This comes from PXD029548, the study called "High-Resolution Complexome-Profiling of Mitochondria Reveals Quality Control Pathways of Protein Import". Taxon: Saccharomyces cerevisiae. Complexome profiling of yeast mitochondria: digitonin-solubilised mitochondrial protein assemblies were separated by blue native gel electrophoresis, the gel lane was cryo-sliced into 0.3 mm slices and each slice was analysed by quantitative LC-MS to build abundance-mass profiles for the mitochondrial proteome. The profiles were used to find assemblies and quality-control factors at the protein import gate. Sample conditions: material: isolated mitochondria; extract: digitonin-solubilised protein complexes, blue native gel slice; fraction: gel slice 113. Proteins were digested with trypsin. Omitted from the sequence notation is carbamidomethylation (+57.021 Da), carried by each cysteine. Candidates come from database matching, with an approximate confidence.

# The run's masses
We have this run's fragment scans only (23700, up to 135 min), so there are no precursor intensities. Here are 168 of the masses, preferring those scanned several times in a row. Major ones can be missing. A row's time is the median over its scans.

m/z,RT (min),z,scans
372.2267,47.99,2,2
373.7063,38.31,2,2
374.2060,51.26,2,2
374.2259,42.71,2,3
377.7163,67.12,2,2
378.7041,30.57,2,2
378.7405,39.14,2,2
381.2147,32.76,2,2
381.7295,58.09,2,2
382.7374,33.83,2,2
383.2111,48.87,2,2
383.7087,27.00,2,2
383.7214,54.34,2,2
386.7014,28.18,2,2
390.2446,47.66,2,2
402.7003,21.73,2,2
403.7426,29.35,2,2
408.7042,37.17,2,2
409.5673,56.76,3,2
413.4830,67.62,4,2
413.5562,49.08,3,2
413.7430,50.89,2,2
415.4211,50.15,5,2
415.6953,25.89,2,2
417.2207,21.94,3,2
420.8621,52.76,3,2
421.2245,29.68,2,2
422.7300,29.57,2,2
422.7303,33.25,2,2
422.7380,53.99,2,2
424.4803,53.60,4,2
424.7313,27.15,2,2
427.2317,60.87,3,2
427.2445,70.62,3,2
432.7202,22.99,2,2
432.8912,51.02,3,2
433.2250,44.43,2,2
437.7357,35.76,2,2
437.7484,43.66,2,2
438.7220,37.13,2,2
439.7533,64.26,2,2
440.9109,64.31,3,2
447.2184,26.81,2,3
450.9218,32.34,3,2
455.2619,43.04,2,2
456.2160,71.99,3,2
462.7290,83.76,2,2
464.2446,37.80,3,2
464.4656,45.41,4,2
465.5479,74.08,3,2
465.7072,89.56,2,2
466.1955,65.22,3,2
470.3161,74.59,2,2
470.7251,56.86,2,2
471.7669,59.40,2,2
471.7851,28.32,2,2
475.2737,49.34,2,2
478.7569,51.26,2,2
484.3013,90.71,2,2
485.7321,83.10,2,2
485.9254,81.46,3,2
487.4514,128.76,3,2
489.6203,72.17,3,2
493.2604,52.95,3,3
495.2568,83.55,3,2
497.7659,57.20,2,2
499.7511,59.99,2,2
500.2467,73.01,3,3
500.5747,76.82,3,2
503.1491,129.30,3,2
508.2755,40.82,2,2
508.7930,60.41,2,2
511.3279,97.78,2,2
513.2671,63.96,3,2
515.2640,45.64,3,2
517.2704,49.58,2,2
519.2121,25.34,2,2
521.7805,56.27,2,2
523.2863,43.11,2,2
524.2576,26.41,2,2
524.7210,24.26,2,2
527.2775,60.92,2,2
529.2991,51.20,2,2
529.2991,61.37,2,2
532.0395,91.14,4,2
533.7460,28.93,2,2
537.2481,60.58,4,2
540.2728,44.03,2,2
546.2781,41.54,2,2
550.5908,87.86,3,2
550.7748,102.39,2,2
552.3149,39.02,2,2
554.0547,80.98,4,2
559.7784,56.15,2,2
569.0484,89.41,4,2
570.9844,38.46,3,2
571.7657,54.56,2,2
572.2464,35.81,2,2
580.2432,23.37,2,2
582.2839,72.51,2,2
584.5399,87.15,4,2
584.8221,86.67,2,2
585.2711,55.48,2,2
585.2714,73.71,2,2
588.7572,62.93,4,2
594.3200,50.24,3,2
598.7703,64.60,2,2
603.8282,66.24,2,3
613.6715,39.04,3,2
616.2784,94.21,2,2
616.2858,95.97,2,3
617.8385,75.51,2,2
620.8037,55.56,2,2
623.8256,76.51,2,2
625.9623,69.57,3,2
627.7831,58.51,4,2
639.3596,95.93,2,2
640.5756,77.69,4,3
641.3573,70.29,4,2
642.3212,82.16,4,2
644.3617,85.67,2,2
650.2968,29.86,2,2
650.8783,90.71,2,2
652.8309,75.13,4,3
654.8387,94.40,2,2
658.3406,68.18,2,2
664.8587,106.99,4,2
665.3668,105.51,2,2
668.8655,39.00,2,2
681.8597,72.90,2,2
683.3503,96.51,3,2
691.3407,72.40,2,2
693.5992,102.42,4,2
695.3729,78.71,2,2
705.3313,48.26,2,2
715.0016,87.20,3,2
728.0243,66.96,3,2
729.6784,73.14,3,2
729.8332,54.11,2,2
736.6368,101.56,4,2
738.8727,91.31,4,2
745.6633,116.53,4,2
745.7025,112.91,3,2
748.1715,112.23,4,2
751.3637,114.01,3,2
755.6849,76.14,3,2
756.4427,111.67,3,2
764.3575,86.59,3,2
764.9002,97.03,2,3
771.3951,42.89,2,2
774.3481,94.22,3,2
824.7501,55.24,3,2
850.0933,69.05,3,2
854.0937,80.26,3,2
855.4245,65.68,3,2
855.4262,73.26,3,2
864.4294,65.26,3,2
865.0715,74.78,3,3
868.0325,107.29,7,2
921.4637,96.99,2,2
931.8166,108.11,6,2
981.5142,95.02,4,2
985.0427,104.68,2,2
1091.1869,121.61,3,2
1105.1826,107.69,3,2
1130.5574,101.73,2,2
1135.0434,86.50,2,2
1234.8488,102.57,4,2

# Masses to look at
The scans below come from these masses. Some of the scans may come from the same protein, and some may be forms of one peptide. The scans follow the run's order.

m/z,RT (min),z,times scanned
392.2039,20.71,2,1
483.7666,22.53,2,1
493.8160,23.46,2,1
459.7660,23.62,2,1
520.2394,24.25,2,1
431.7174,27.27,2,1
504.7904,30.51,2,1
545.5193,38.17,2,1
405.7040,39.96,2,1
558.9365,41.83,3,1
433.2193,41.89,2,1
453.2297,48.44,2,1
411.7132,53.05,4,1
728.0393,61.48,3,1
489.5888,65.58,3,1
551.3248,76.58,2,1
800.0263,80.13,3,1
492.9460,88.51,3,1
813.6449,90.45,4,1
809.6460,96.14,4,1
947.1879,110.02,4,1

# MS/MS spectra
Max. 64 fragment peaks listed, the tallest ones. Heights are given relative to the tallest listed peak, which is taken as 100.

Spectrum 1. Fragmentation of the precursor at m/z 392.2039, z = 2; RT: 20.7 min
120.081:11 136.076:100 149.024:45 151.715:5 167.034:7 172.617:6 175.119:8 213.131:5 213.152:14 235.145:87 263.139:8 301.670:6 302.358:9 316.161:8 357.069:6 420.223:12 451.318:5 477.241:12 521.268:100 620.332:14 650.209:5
Annotation:
175.119 → y1 +R
420.223 → y4 +STG
521.268 → y5 +T
620.332 → y6 +V
263.139 → b2 +YV
316.161 → y3-NH3
301.670 → y6-H2O^2
235.145 → a2
136.076 → imm(Y)
Top candidate: YVTSTGR
Estimated confidence: 98%

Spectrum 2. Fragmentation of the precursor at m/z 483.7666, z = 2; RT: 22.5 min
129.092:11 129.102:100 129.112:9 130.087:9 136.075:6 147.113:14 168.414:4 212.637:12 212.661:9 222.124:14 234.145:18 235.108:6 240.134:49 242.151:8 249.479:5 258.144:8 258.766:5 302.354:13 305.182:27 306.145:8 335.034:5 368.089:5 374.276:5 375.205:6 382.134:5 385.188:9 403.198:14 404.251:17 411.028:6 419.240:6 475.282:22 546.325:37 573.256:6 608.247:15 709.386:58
Annotation:
147.113 → y1 +K
234.145 → y2 +S
305.182 → y3 +A
404.251 → y4 +V
475.282 → y5 +A
546.325 → y6 +A
709.386 → y7 +Y
419.240 → y8^2 +K
258.144 → b2 +EK
129.102 → y1-H2O
130.087 → y1-NH3
240.134 → b2-H2O
403.198 → b3-H2O
235.108 → int(YA)
242.151 → int(AAV)
306.145 → int(YAA)
136.075 → imm(Y)
Top candidate: EKYAAVASK
Estimated confidence: 99%

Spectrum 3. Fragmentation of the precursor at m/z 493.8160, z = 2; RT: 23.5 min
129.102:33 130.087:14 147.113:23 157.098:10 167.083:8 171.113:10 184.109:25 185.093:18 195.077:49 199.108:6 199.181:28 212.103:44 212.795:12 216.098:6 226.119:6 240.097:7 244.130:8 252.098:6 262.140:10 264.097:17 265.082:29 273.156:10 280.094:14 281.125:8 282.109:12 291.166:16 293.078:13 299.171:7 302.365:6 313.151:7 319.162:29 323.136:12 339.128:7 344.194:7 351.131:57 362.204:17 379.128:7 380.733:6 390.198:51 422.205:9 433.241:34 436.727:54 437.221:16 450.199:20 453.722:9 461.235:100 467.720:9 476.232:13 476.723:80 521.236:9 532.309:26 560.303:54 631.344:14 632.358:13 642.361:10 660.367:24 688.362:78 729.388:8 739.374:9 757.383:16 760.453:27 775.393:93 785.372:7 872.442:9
Annotation: none
Top candidate: no confident match

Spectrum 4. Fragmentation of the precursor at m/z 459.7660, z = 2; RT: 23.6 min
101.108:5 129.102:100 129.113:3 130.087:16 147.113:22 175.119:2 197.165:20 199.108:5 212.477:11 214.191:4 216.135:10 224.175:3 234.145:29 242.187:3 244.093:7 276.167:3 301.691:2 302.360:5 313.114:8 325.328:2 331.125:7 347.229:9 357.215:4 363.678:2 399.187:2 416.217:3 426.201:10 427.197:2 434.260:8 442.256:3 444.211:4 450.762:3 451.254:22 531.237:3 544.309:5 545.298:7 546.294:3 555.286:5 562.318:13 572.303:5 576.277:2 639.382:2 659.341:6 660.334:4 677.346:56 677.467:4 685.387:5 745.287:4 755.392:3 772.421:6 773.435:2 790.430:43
Annotation:
147.113 → y1 +K
234.145 → y2 +S
347.229 → y3 +L
434.260 → y4 +S
562.318 → y5 +Q
677.346 → y6 +D
790.430 → y7 +I
242.187 → b2 +KI
357.215 → b3 +D
572.303 → b5 +QS
685.387 → b6 +L
772.421 → b7 +S
129.102 → y1-H2O
130.087 → y1-NH3
216.135 → y2-H2O
544.309 → y5-H2O
545.298 → y5-NH3
659.341 → y6-H2O
224.175 → b2-H2O
755.392 → b7-NH3
101.108 → a1
214.191 → a2
450.762 → precursor-H2O^2
451.254 → precursor-NH3^2
244.093 → int(DQ)
313.114 → int(DQS-H2O)
331.125 → int(DQS)
416.217 → int(QSLS)
444.211 → int(IDQS)
Top candidate: KIDQSLSK
Estimated confidence: 99%

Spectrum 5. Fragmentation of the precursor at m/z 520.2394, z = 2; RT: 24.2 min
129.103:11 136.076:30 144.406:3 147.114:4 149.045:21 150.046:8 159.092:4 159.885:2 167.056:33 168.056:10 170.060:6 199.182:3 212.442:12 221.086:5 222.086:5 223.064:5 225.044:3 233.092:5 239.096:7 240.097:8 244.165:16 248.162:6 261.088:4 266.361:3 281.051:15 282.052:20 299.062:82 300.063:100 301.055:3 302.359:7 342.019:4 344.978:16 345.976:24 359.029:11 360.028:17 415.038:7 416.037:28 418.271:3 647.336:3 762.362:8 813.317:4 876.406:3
Annotation:
147.114 → y1 +K
248.162 → y2 +T
418.271 → y4 +AV
647.336 → y6 +ND
762.362 → y7 +D
876.406 → y8 +N
129.103 → y1-H2O
261.088 → b2-NH3
136.076 → imm(Y)
Top candidate: YNDNDAVTK
Estimated confidence: 90%

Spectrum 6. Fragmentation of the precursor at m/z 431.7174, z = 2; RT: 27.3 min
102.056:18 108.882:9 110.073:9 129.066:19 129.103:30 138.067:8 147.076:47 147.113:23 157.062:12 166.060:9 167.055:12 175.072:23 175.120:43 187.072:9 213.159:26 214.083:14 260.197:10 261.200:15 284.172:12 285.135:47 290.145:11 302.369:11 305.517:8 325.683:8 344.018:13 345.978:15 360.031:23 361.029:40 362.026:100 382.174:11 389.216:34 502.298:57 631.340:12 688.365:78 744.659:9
Annotation:
175.120 → y1 +R
290.145 → y2 +D
389.216 → y3 +V
502.298 → y4 +I
631.340 → y5 +E
688.365 → y6 +G
175.072 → b2 +SS
157.062 → b2-H2O
214.083 → b3-H2O
147.076 → a2
187.072 → int(GE)
213.159 → int(IV)
102.056 → imm(E)
Top candidate: SSGEIVDR
Estimated confidence: 99%

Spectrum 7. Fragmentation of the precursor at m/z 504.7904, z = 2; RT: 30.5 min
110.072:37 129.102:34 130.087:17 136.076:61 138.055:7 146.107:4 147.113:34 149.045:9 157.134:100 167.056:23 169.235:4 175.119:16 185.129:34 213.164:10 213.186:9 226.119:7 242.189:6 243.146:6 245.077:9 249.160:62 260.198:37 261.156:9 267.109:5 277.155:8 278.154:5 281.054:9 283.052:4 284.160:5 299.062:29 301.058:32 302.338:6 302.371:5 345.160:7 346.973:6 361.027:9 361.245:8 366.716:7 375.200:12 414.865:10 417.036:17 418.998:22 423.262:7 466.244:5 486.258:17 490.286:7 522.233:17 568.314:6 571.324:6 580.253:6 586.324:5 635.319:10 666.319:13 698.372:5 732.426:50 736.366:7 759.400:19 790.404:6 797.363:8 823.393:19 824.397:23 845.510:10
Annotation:
147.113 → y1 +K
260.198 → y2 +L
361.245 → y3 +T
490.286 → y4 +E
732.426 → y6 +NK
366.716 → y6^2
845.510 → y7 +I
423.262 → y7^2
277.155 → b2 +YI
375.200 → b6^2
129.102 → y1-H2O
130.087 → y1-NH3
249.160 → a2
136.076 → imm(Y)
Top candidate: YINKETLK
Estimated confidence: 99%

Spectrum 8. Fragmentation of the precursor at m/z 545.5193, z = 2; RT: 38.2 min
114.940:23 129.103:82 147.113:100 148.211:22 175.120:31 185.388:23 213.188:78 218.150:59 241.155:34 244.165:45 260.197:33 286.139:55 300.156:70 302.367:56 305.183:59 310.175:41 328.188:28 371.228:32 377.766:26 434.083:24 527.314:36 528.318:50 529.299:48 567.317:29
Annotation: none
Top candidate: unidentified

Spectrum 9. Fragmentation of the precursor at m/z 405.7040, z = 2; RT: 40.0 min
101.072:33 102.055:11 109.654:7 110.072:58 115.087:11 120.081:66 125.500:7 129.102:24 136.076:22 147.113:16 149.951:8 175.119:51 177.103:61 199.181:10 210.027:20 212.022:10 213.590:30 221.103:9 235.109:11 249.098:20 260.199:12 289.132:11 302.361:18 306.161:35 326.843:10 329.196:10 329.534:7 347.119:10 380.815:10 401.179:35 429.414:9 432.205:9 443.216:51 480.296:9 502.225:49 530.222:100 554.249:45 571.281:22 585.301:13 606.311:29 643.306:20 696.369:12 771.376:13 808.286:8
Annotation: none
Top candidate: unassigned

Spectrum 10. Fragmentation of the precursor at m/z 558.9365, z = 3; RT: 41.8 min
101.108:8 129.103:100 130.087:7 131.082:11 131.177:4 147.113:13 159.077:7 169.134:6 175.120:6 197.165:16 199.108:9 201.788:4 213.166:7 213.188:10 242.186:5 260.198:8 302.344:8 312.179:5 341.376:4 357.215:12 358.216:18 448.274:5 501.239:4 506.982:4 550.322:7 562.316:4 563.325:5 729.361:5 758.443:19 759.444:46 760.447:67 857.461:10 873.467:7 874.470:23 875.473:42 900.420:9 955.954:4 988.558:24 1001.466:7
Annotation:
175.120 → y1 +R
312.179 → y2 +H
900.420 → y7
1001.466 → y8 +T
501.239 → y8^2
159.077 → b2 +SA
131.082 → a2
101.108 → imm(K)
Top candidate: SASSLDLTSDEEKHR
Estimated confidence: 85%

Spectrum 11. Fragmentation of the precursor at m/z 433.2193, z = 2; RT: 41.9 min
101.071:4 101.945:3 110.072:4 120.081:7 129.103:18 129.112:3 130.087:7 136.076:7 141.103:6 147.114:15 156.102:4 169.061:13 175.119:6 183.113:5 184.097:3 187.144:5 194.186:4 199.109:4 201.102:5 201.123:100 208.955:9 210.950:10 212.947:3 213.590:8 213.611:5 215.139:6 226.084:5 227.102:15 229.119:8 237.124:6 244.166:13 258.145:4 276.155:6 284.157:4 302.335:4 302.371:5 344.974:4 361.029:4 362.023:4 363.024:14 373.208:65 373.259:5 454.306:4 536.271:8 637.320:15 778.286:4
Annotation:
147.114 → y1 +K
276.155 → y2 +E
373.208 → y3 +P
536.271 → y4 +Y
637.320 → y5 +T
229.119 → b2 +DI
129.103 → y1-H2O
130.087 → y1-NH3
258.145 → y2-H2O
201.123 → a2
187.144 → int(IT-CO)
199.109 → int(PE-CO)
215.139 → int(IT)
227.102 → int(PE)
136.076 → imm(Y)
Top candidate: DITYPEK
Estimated confidence: 99%

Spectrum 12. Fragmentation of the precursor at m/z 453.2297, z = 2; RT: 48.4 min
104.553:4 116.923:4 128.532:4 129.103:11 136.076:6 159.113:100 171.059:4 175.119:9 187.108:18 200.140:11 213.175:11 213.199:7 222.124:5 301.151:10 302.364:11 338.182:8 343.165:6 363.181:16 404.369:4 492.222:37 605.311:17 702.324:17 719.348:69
Annotation:
175.119 → y1 +R
363.181 → y3 +MG
492.222 → y4 +E
605.311 → y5 +I
719.348 → y6 +N
187.108 → b2 +SV
301.151 → b3 +N
702.324 → y6-NH3
159.113 → a2
Top candidate: SVNIEMGR
Estimated confidence: 99%

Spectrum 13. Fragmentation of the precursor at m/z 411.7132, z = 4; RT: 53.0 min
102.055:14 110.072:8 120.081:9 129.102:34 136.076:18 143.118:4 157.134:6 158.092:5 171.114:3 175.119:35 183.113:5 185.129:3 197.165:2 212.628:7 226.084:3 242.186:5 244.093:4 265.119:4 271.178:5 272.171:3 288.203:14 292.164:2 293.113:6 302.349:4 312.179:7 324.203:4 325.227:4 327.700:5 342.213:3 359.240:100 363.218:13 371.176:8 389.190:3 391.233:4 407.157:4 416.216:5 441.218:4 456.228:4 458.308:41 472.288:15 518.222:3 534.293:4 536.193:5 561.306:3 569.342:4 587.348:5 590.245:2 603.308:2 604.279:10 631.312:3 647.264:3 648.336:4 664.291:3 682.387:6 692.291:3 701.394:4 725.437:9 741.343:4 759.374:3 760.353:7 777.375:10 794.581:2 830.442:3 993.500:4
Annotation:
175.119 → y1 +R
312.179 → y2 +H
441.218 → y3 +E
604.279 → y4 +Y
741.343 → y5 +H
371.176 → y5^2
456.228 → y7^2 +GI
158.092 → y1-NH3
102.055 → imm(E)
110.072 → imm(H)
120.081 → imm(F)
136.076 → imm(Y)
Top candidate: SKFEQLGIHYEHR
Estimated confidence: 99%

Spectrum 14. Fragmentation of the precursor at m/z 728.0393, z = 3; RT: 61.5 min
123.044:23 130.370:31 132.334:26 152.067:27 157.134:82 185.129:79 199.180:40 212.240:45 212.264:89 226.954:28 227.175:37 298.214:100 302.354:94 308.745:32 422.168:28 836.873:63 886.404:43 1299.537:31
Annotation:
836.873 → y16^2
886.404 → y17^2 +V
185.129 → b2 +AL
298.214 → b3 +L
157.134 → a2
199.180 → int(LL-CO)
227.175 → int(LL)
Top candidate: ALLIVSNTAGSNSDKDYSQAK
Estimated confidence: 60%

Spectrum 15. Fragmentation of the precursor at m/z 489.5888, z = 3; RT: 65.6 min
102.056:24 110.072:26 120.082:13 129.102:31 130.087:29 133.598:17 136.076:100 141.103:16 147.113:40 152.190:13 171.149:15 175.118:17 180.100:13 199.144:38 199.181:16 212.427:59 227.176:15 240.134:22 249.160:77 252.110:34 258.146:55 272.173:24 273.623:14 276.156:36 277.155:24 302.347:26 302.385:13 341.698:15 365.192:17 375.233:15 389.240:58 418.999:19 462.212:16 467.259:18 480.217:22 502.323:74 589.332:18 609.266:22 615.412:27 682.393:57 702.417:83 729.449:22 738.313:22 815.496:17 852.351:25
Annotation:
147.113 → y1 +K
276.156 → y2 +E
389.240 → y3 +L
502.323 → y4 +L
615.412 → y5 +I
729.449 → y6 +N
252.110 → b3 +GGH
365.192 → b4 +I
480.217 → b5 +D
609.266 → b6 +E
738.313 → b7 +E
852.351 → b8 +N
129.102 → y1-H2O
130.087 → y1-NH3
258.146 → y2-H2O
462.212 → b5-H2O
102.056 → imm(E)
110.072 → imm(H)
Top candidate: GGHIDEENILLEK
Estimated confidence: 99%

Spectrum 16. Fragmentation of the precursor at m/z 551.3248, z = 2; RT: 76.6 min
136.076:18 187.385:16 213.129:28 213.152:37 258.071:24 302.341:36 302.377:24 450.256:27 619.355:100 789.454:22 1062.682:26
Annotation:
619.355 → y5
789.454 → y7 +GI
450.256 → y8-H2O^2
Top candidate: LAQGIPFTVR
Estimated confidence: 60%

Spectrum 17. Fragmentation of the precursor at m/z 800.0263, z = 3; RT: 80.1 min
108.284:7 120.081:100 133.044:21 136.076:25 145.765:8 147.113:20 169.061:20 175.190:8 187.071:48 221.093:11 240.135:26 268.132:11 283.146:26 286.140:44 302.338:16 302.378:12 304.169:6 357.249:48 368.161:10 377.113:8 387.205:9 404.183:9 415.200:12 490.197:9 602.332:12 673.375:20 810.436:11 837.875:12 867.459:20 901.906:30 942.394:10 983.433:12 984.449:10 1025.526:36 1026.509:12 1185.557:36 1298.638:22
Annotation:
147.113 → y1 +K
357.249 → y3 +PI
602.332 → y5 +NM
673.375 → y6 +A
810.436 → y7 +H
867.459 → y8 +G
1025.526 → y10 +GT
1185.557 → y11 +C
1298.638 → y12 +L
837.875 → y15^2 +CSE
901.906 → y17^2 +GA
983.433 → y18^2 +Y
187.071 → b2 +EG
286.140 → b3 +V
169.061 → b2-H2O
268.132 → b3-H2O
415.200 → b4-H2O
221.093 → int(YG)
304.169 → int(GVF)
368.161 → int(FYG)
377.113 → int(CSE)
490.197 → int(CSEL)
120.081 → imm(F)
133.044 → imm(C(cam))
136.076 → imm(Y)
Top candidate: EGVFYGACSELCGTGHANMPIK
Estimated confidence: 99%

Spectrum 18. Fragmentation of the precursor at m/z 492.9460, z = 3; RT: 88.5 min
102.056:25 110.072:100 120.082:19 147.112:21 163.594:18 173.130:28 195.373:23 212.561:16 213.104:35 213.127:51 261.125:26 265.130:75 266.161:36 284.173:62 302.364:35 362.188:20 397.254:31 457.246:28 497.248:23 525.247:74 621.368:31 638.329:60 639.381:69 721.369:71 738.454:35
Annotation:
147.112 → y1 +K
284.173 → y2 +H
397.254 → y3 +L
639.381 → y5 +EL
738.454 → y6 +V
265.130 → b2 +(fo)-VH
362.188 → b3 +P
525.247 → b4 +Y
638.329 → b5 +I
266.161 → y2-H2O
621.368 → y5-H2O
721.369 → b6-H2O
497.248 → a4
261.125 → int(PY)
102.056 → imm(E)
110.072 → imm(H)
Top candidate: (fo)-VHPYITVELLHK
Estimated confidence: 90%

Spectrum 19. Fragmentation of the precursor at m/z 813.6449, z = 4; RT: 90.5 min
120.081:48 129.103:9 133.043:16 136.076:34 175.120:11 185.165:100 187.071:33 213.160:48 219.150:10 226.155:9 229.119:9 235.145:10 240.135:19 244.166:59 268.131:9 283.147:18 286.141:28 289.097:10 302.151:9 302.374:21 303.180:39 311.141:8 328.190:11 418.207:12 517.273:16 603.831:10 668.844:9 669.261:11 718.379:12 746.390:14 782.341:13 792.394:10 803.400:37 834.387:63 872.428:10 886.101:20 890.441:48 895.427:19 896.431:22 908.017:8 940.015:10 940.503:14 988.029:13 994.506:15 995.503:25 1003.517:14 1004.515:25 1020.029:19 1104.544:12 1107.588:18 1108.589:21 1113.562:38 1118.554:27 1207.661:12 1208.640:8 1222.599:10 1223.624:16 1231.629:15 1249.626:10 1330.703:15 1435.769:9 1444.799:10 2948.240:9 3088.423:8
Annotation:
244.166 → y2 +PK
940.015 → y18^2
1020.029 → y19^2 +C
886.101 → y25^3
187.071 → b2 +EG
286.141 → b3 +V
129.103 → y1-H2O
226.155 → y2-H2O
908.017 → y18-CH4SO^2
988.029 → y19-CH4SO^2
268.131 → b3-H2O
3088.423 → b29-NH3
289.097 → int(GAC)
120.081 → imm(F)
133.043 → imm(C(cam))
136.076 → imm(Y)
Top candidate: EGVFYGACSELCGTGHANM(ox)PIKIEAVSLPK
Estimated confidence: 60%

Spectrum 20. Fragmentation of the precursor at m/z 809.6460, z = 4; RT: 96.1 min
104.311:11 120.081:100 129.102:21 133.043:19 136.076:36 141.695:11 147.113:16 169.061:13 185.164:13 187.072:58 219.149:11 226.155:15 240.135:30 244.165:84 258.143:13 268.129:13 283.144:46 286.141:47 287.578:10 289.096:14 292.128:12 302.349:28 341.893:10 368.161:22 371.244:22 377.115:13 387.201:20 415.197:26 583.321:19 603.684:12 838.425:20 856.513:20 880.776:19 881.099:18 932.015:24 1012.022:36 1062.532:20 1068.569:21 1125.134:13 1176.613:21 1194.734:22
Compared with scan 17, the neutral mass is about 837.50 Da heavier. Shared peaks include that scan's b2, b3 and y1. Shifted by that mass: scan 17's y3 to 1194.734 (y11 here).
Annotation:
147.113 → y1 +K
244.165 → y2 +P
856.513 → y8
1194.734 → y11 +PIK
932.015 → y18^2
1012.022 → y19^2 +C
1068.569 → y20^2 +L
1176.613 → y22^2 +SE
880.776 → y25^3 +GAC
187.072 → b2 +EG
286.141 → b3 +V
129.102 → y1-H2O
226.155 → y2-H2O
169.061 → b2-H2O
268.129 → b3-H2O
415.197 → b4-H2O
258.143 → a3
289.096 → int(GAC)
292.128 → int(YGA)
368.161 → int(FYG)
377.115 → int(CSE)
120.081 → imm(F)
133.043 → imm(C(cam))
136.076 → imm(Y)
Top candidate: EGVFYGACSELCGTGHANMPIKIEAVSLPK
Estimated confidence: 90%

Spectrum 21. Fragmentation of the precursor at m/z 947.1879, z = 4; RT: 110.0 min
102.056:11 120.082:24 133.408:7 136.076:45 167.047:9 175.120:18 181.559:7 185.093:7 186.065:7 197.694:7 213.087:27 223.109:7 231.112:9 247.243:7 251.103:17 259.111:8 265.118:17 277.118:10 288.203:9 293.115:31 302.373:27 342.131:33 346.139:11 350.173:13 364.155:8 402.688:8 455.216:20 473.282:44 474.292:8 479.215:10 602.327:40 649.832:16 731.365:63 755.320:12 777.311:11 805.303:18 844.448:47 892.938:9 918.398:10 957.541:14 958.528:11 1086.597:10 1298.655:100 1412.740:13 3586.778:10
Annotation:
175.120 → y1 +R
288.203 → y2 +L
473.282 → y4 +GQ
602.327 → y5 +E
731.365 → y6 +E
844.448 → y7 +L
957.541 → y8 +L
1086.597 → y9 +E
1298.655 → y11 +PD
649.832 → y11^2
293.115 → b2 +YE
805.303 → b6
918.398 → b7 +I
265.118 → a2
777.311 → a6
185.093 → int(PD-CO)
213.087 → int(PD)
223.109 → int(YS-CO)
251.103 → int(YS)
277.118 → int(EF)
342.131 → int(PDE)
350.173 → int(SYV)
455.216 → int(IPDE)
479.215 → int(ESYV)
102.056 → imm(E)
120.082 → imm(F)
136.076 → imm(Y)
Top candidate: YEYSDFINDSGETVEFESYVIPDELLEEGQLR
Estimated confidence: 90%

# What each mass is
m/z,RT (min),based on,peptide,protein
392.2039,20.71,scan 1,YVTSTGR,RSM18
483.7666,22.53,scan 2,EKYAAVASK,SOP4
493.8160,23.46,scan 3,unassigned,-
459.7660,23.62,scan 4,KIDQSLSK,RSM18
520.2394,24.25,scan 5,YNDNDAVTK,MSE1
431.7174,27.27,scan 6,SSGEIVDR,PSD1
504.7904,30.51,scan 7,YINKETLK,MPC1
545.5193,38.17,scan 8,unassigned,-
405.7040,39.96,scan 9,unassigned,-
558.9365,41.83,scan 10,SASSLDLTSDEEKHR,PSD1
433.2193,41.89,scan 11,DITYPEK,SOP4
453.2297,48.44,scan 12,SVNIEMGR,RSM18
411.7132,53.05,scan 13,SKFEQLGIHYEHR,IDP1
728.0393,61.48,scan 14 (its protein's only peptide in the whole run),ALLIVSNTAGSNSDKDYSQAK (uncertain),"GEP4, if the peptide is right (rests on one peptide)"
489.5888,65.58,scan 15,GGHIDEENILLEK,SEN2
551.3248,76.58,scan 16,LAQGIPFTVR (uncertain),"MSE1, if the peptide is right"
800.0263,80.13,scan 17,EGVFYGACSELCGTGHANMPIK,COX2
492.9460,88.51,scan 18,(fo)-VHPYITVELLHK,SOP4
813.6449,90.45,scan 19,EGVFYGACSELCGTGHANM(ox)PIKIEAVSLPK (uncertain),"COX2, if the peptide is right"
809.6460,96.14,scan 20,EGVFYGACSELCGTGHANMPIKIEAVSLPK,COX2
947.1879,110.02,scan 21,YEYSDFINDSGETVEFESYVIPDELLEEGQLR,COX2

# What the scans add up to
- Scans 1, 4 and 12: 3 peptides of Small ribosomal subunit protein bS18m (RSM18, P40033). These scans cover residues 27-34, 40-47 and 102-108 of its 138 residues.
- Scans 2, 11 and 18: 3 peptides of Protein SOP4 (SOP4, P39543). These scans cover residues 136-142, 148-159 and 226-234 of its 234 residues.
- Scans 6 and 10: 2 peptides of Phosphatidylserine decarboxylase proenzyme 1, mitochondrial (PSD1, P39006). These scans cover residues 55-62 and 251-265 of its 500 residues.
- Scans 17, 20 and 21: 3 peptides of Cytochrome c oxidase subunit 2 (COX2, P00410). These scans cover residues 128-159 and 214-243 of its 251 residues. Scan 19 may belong here too.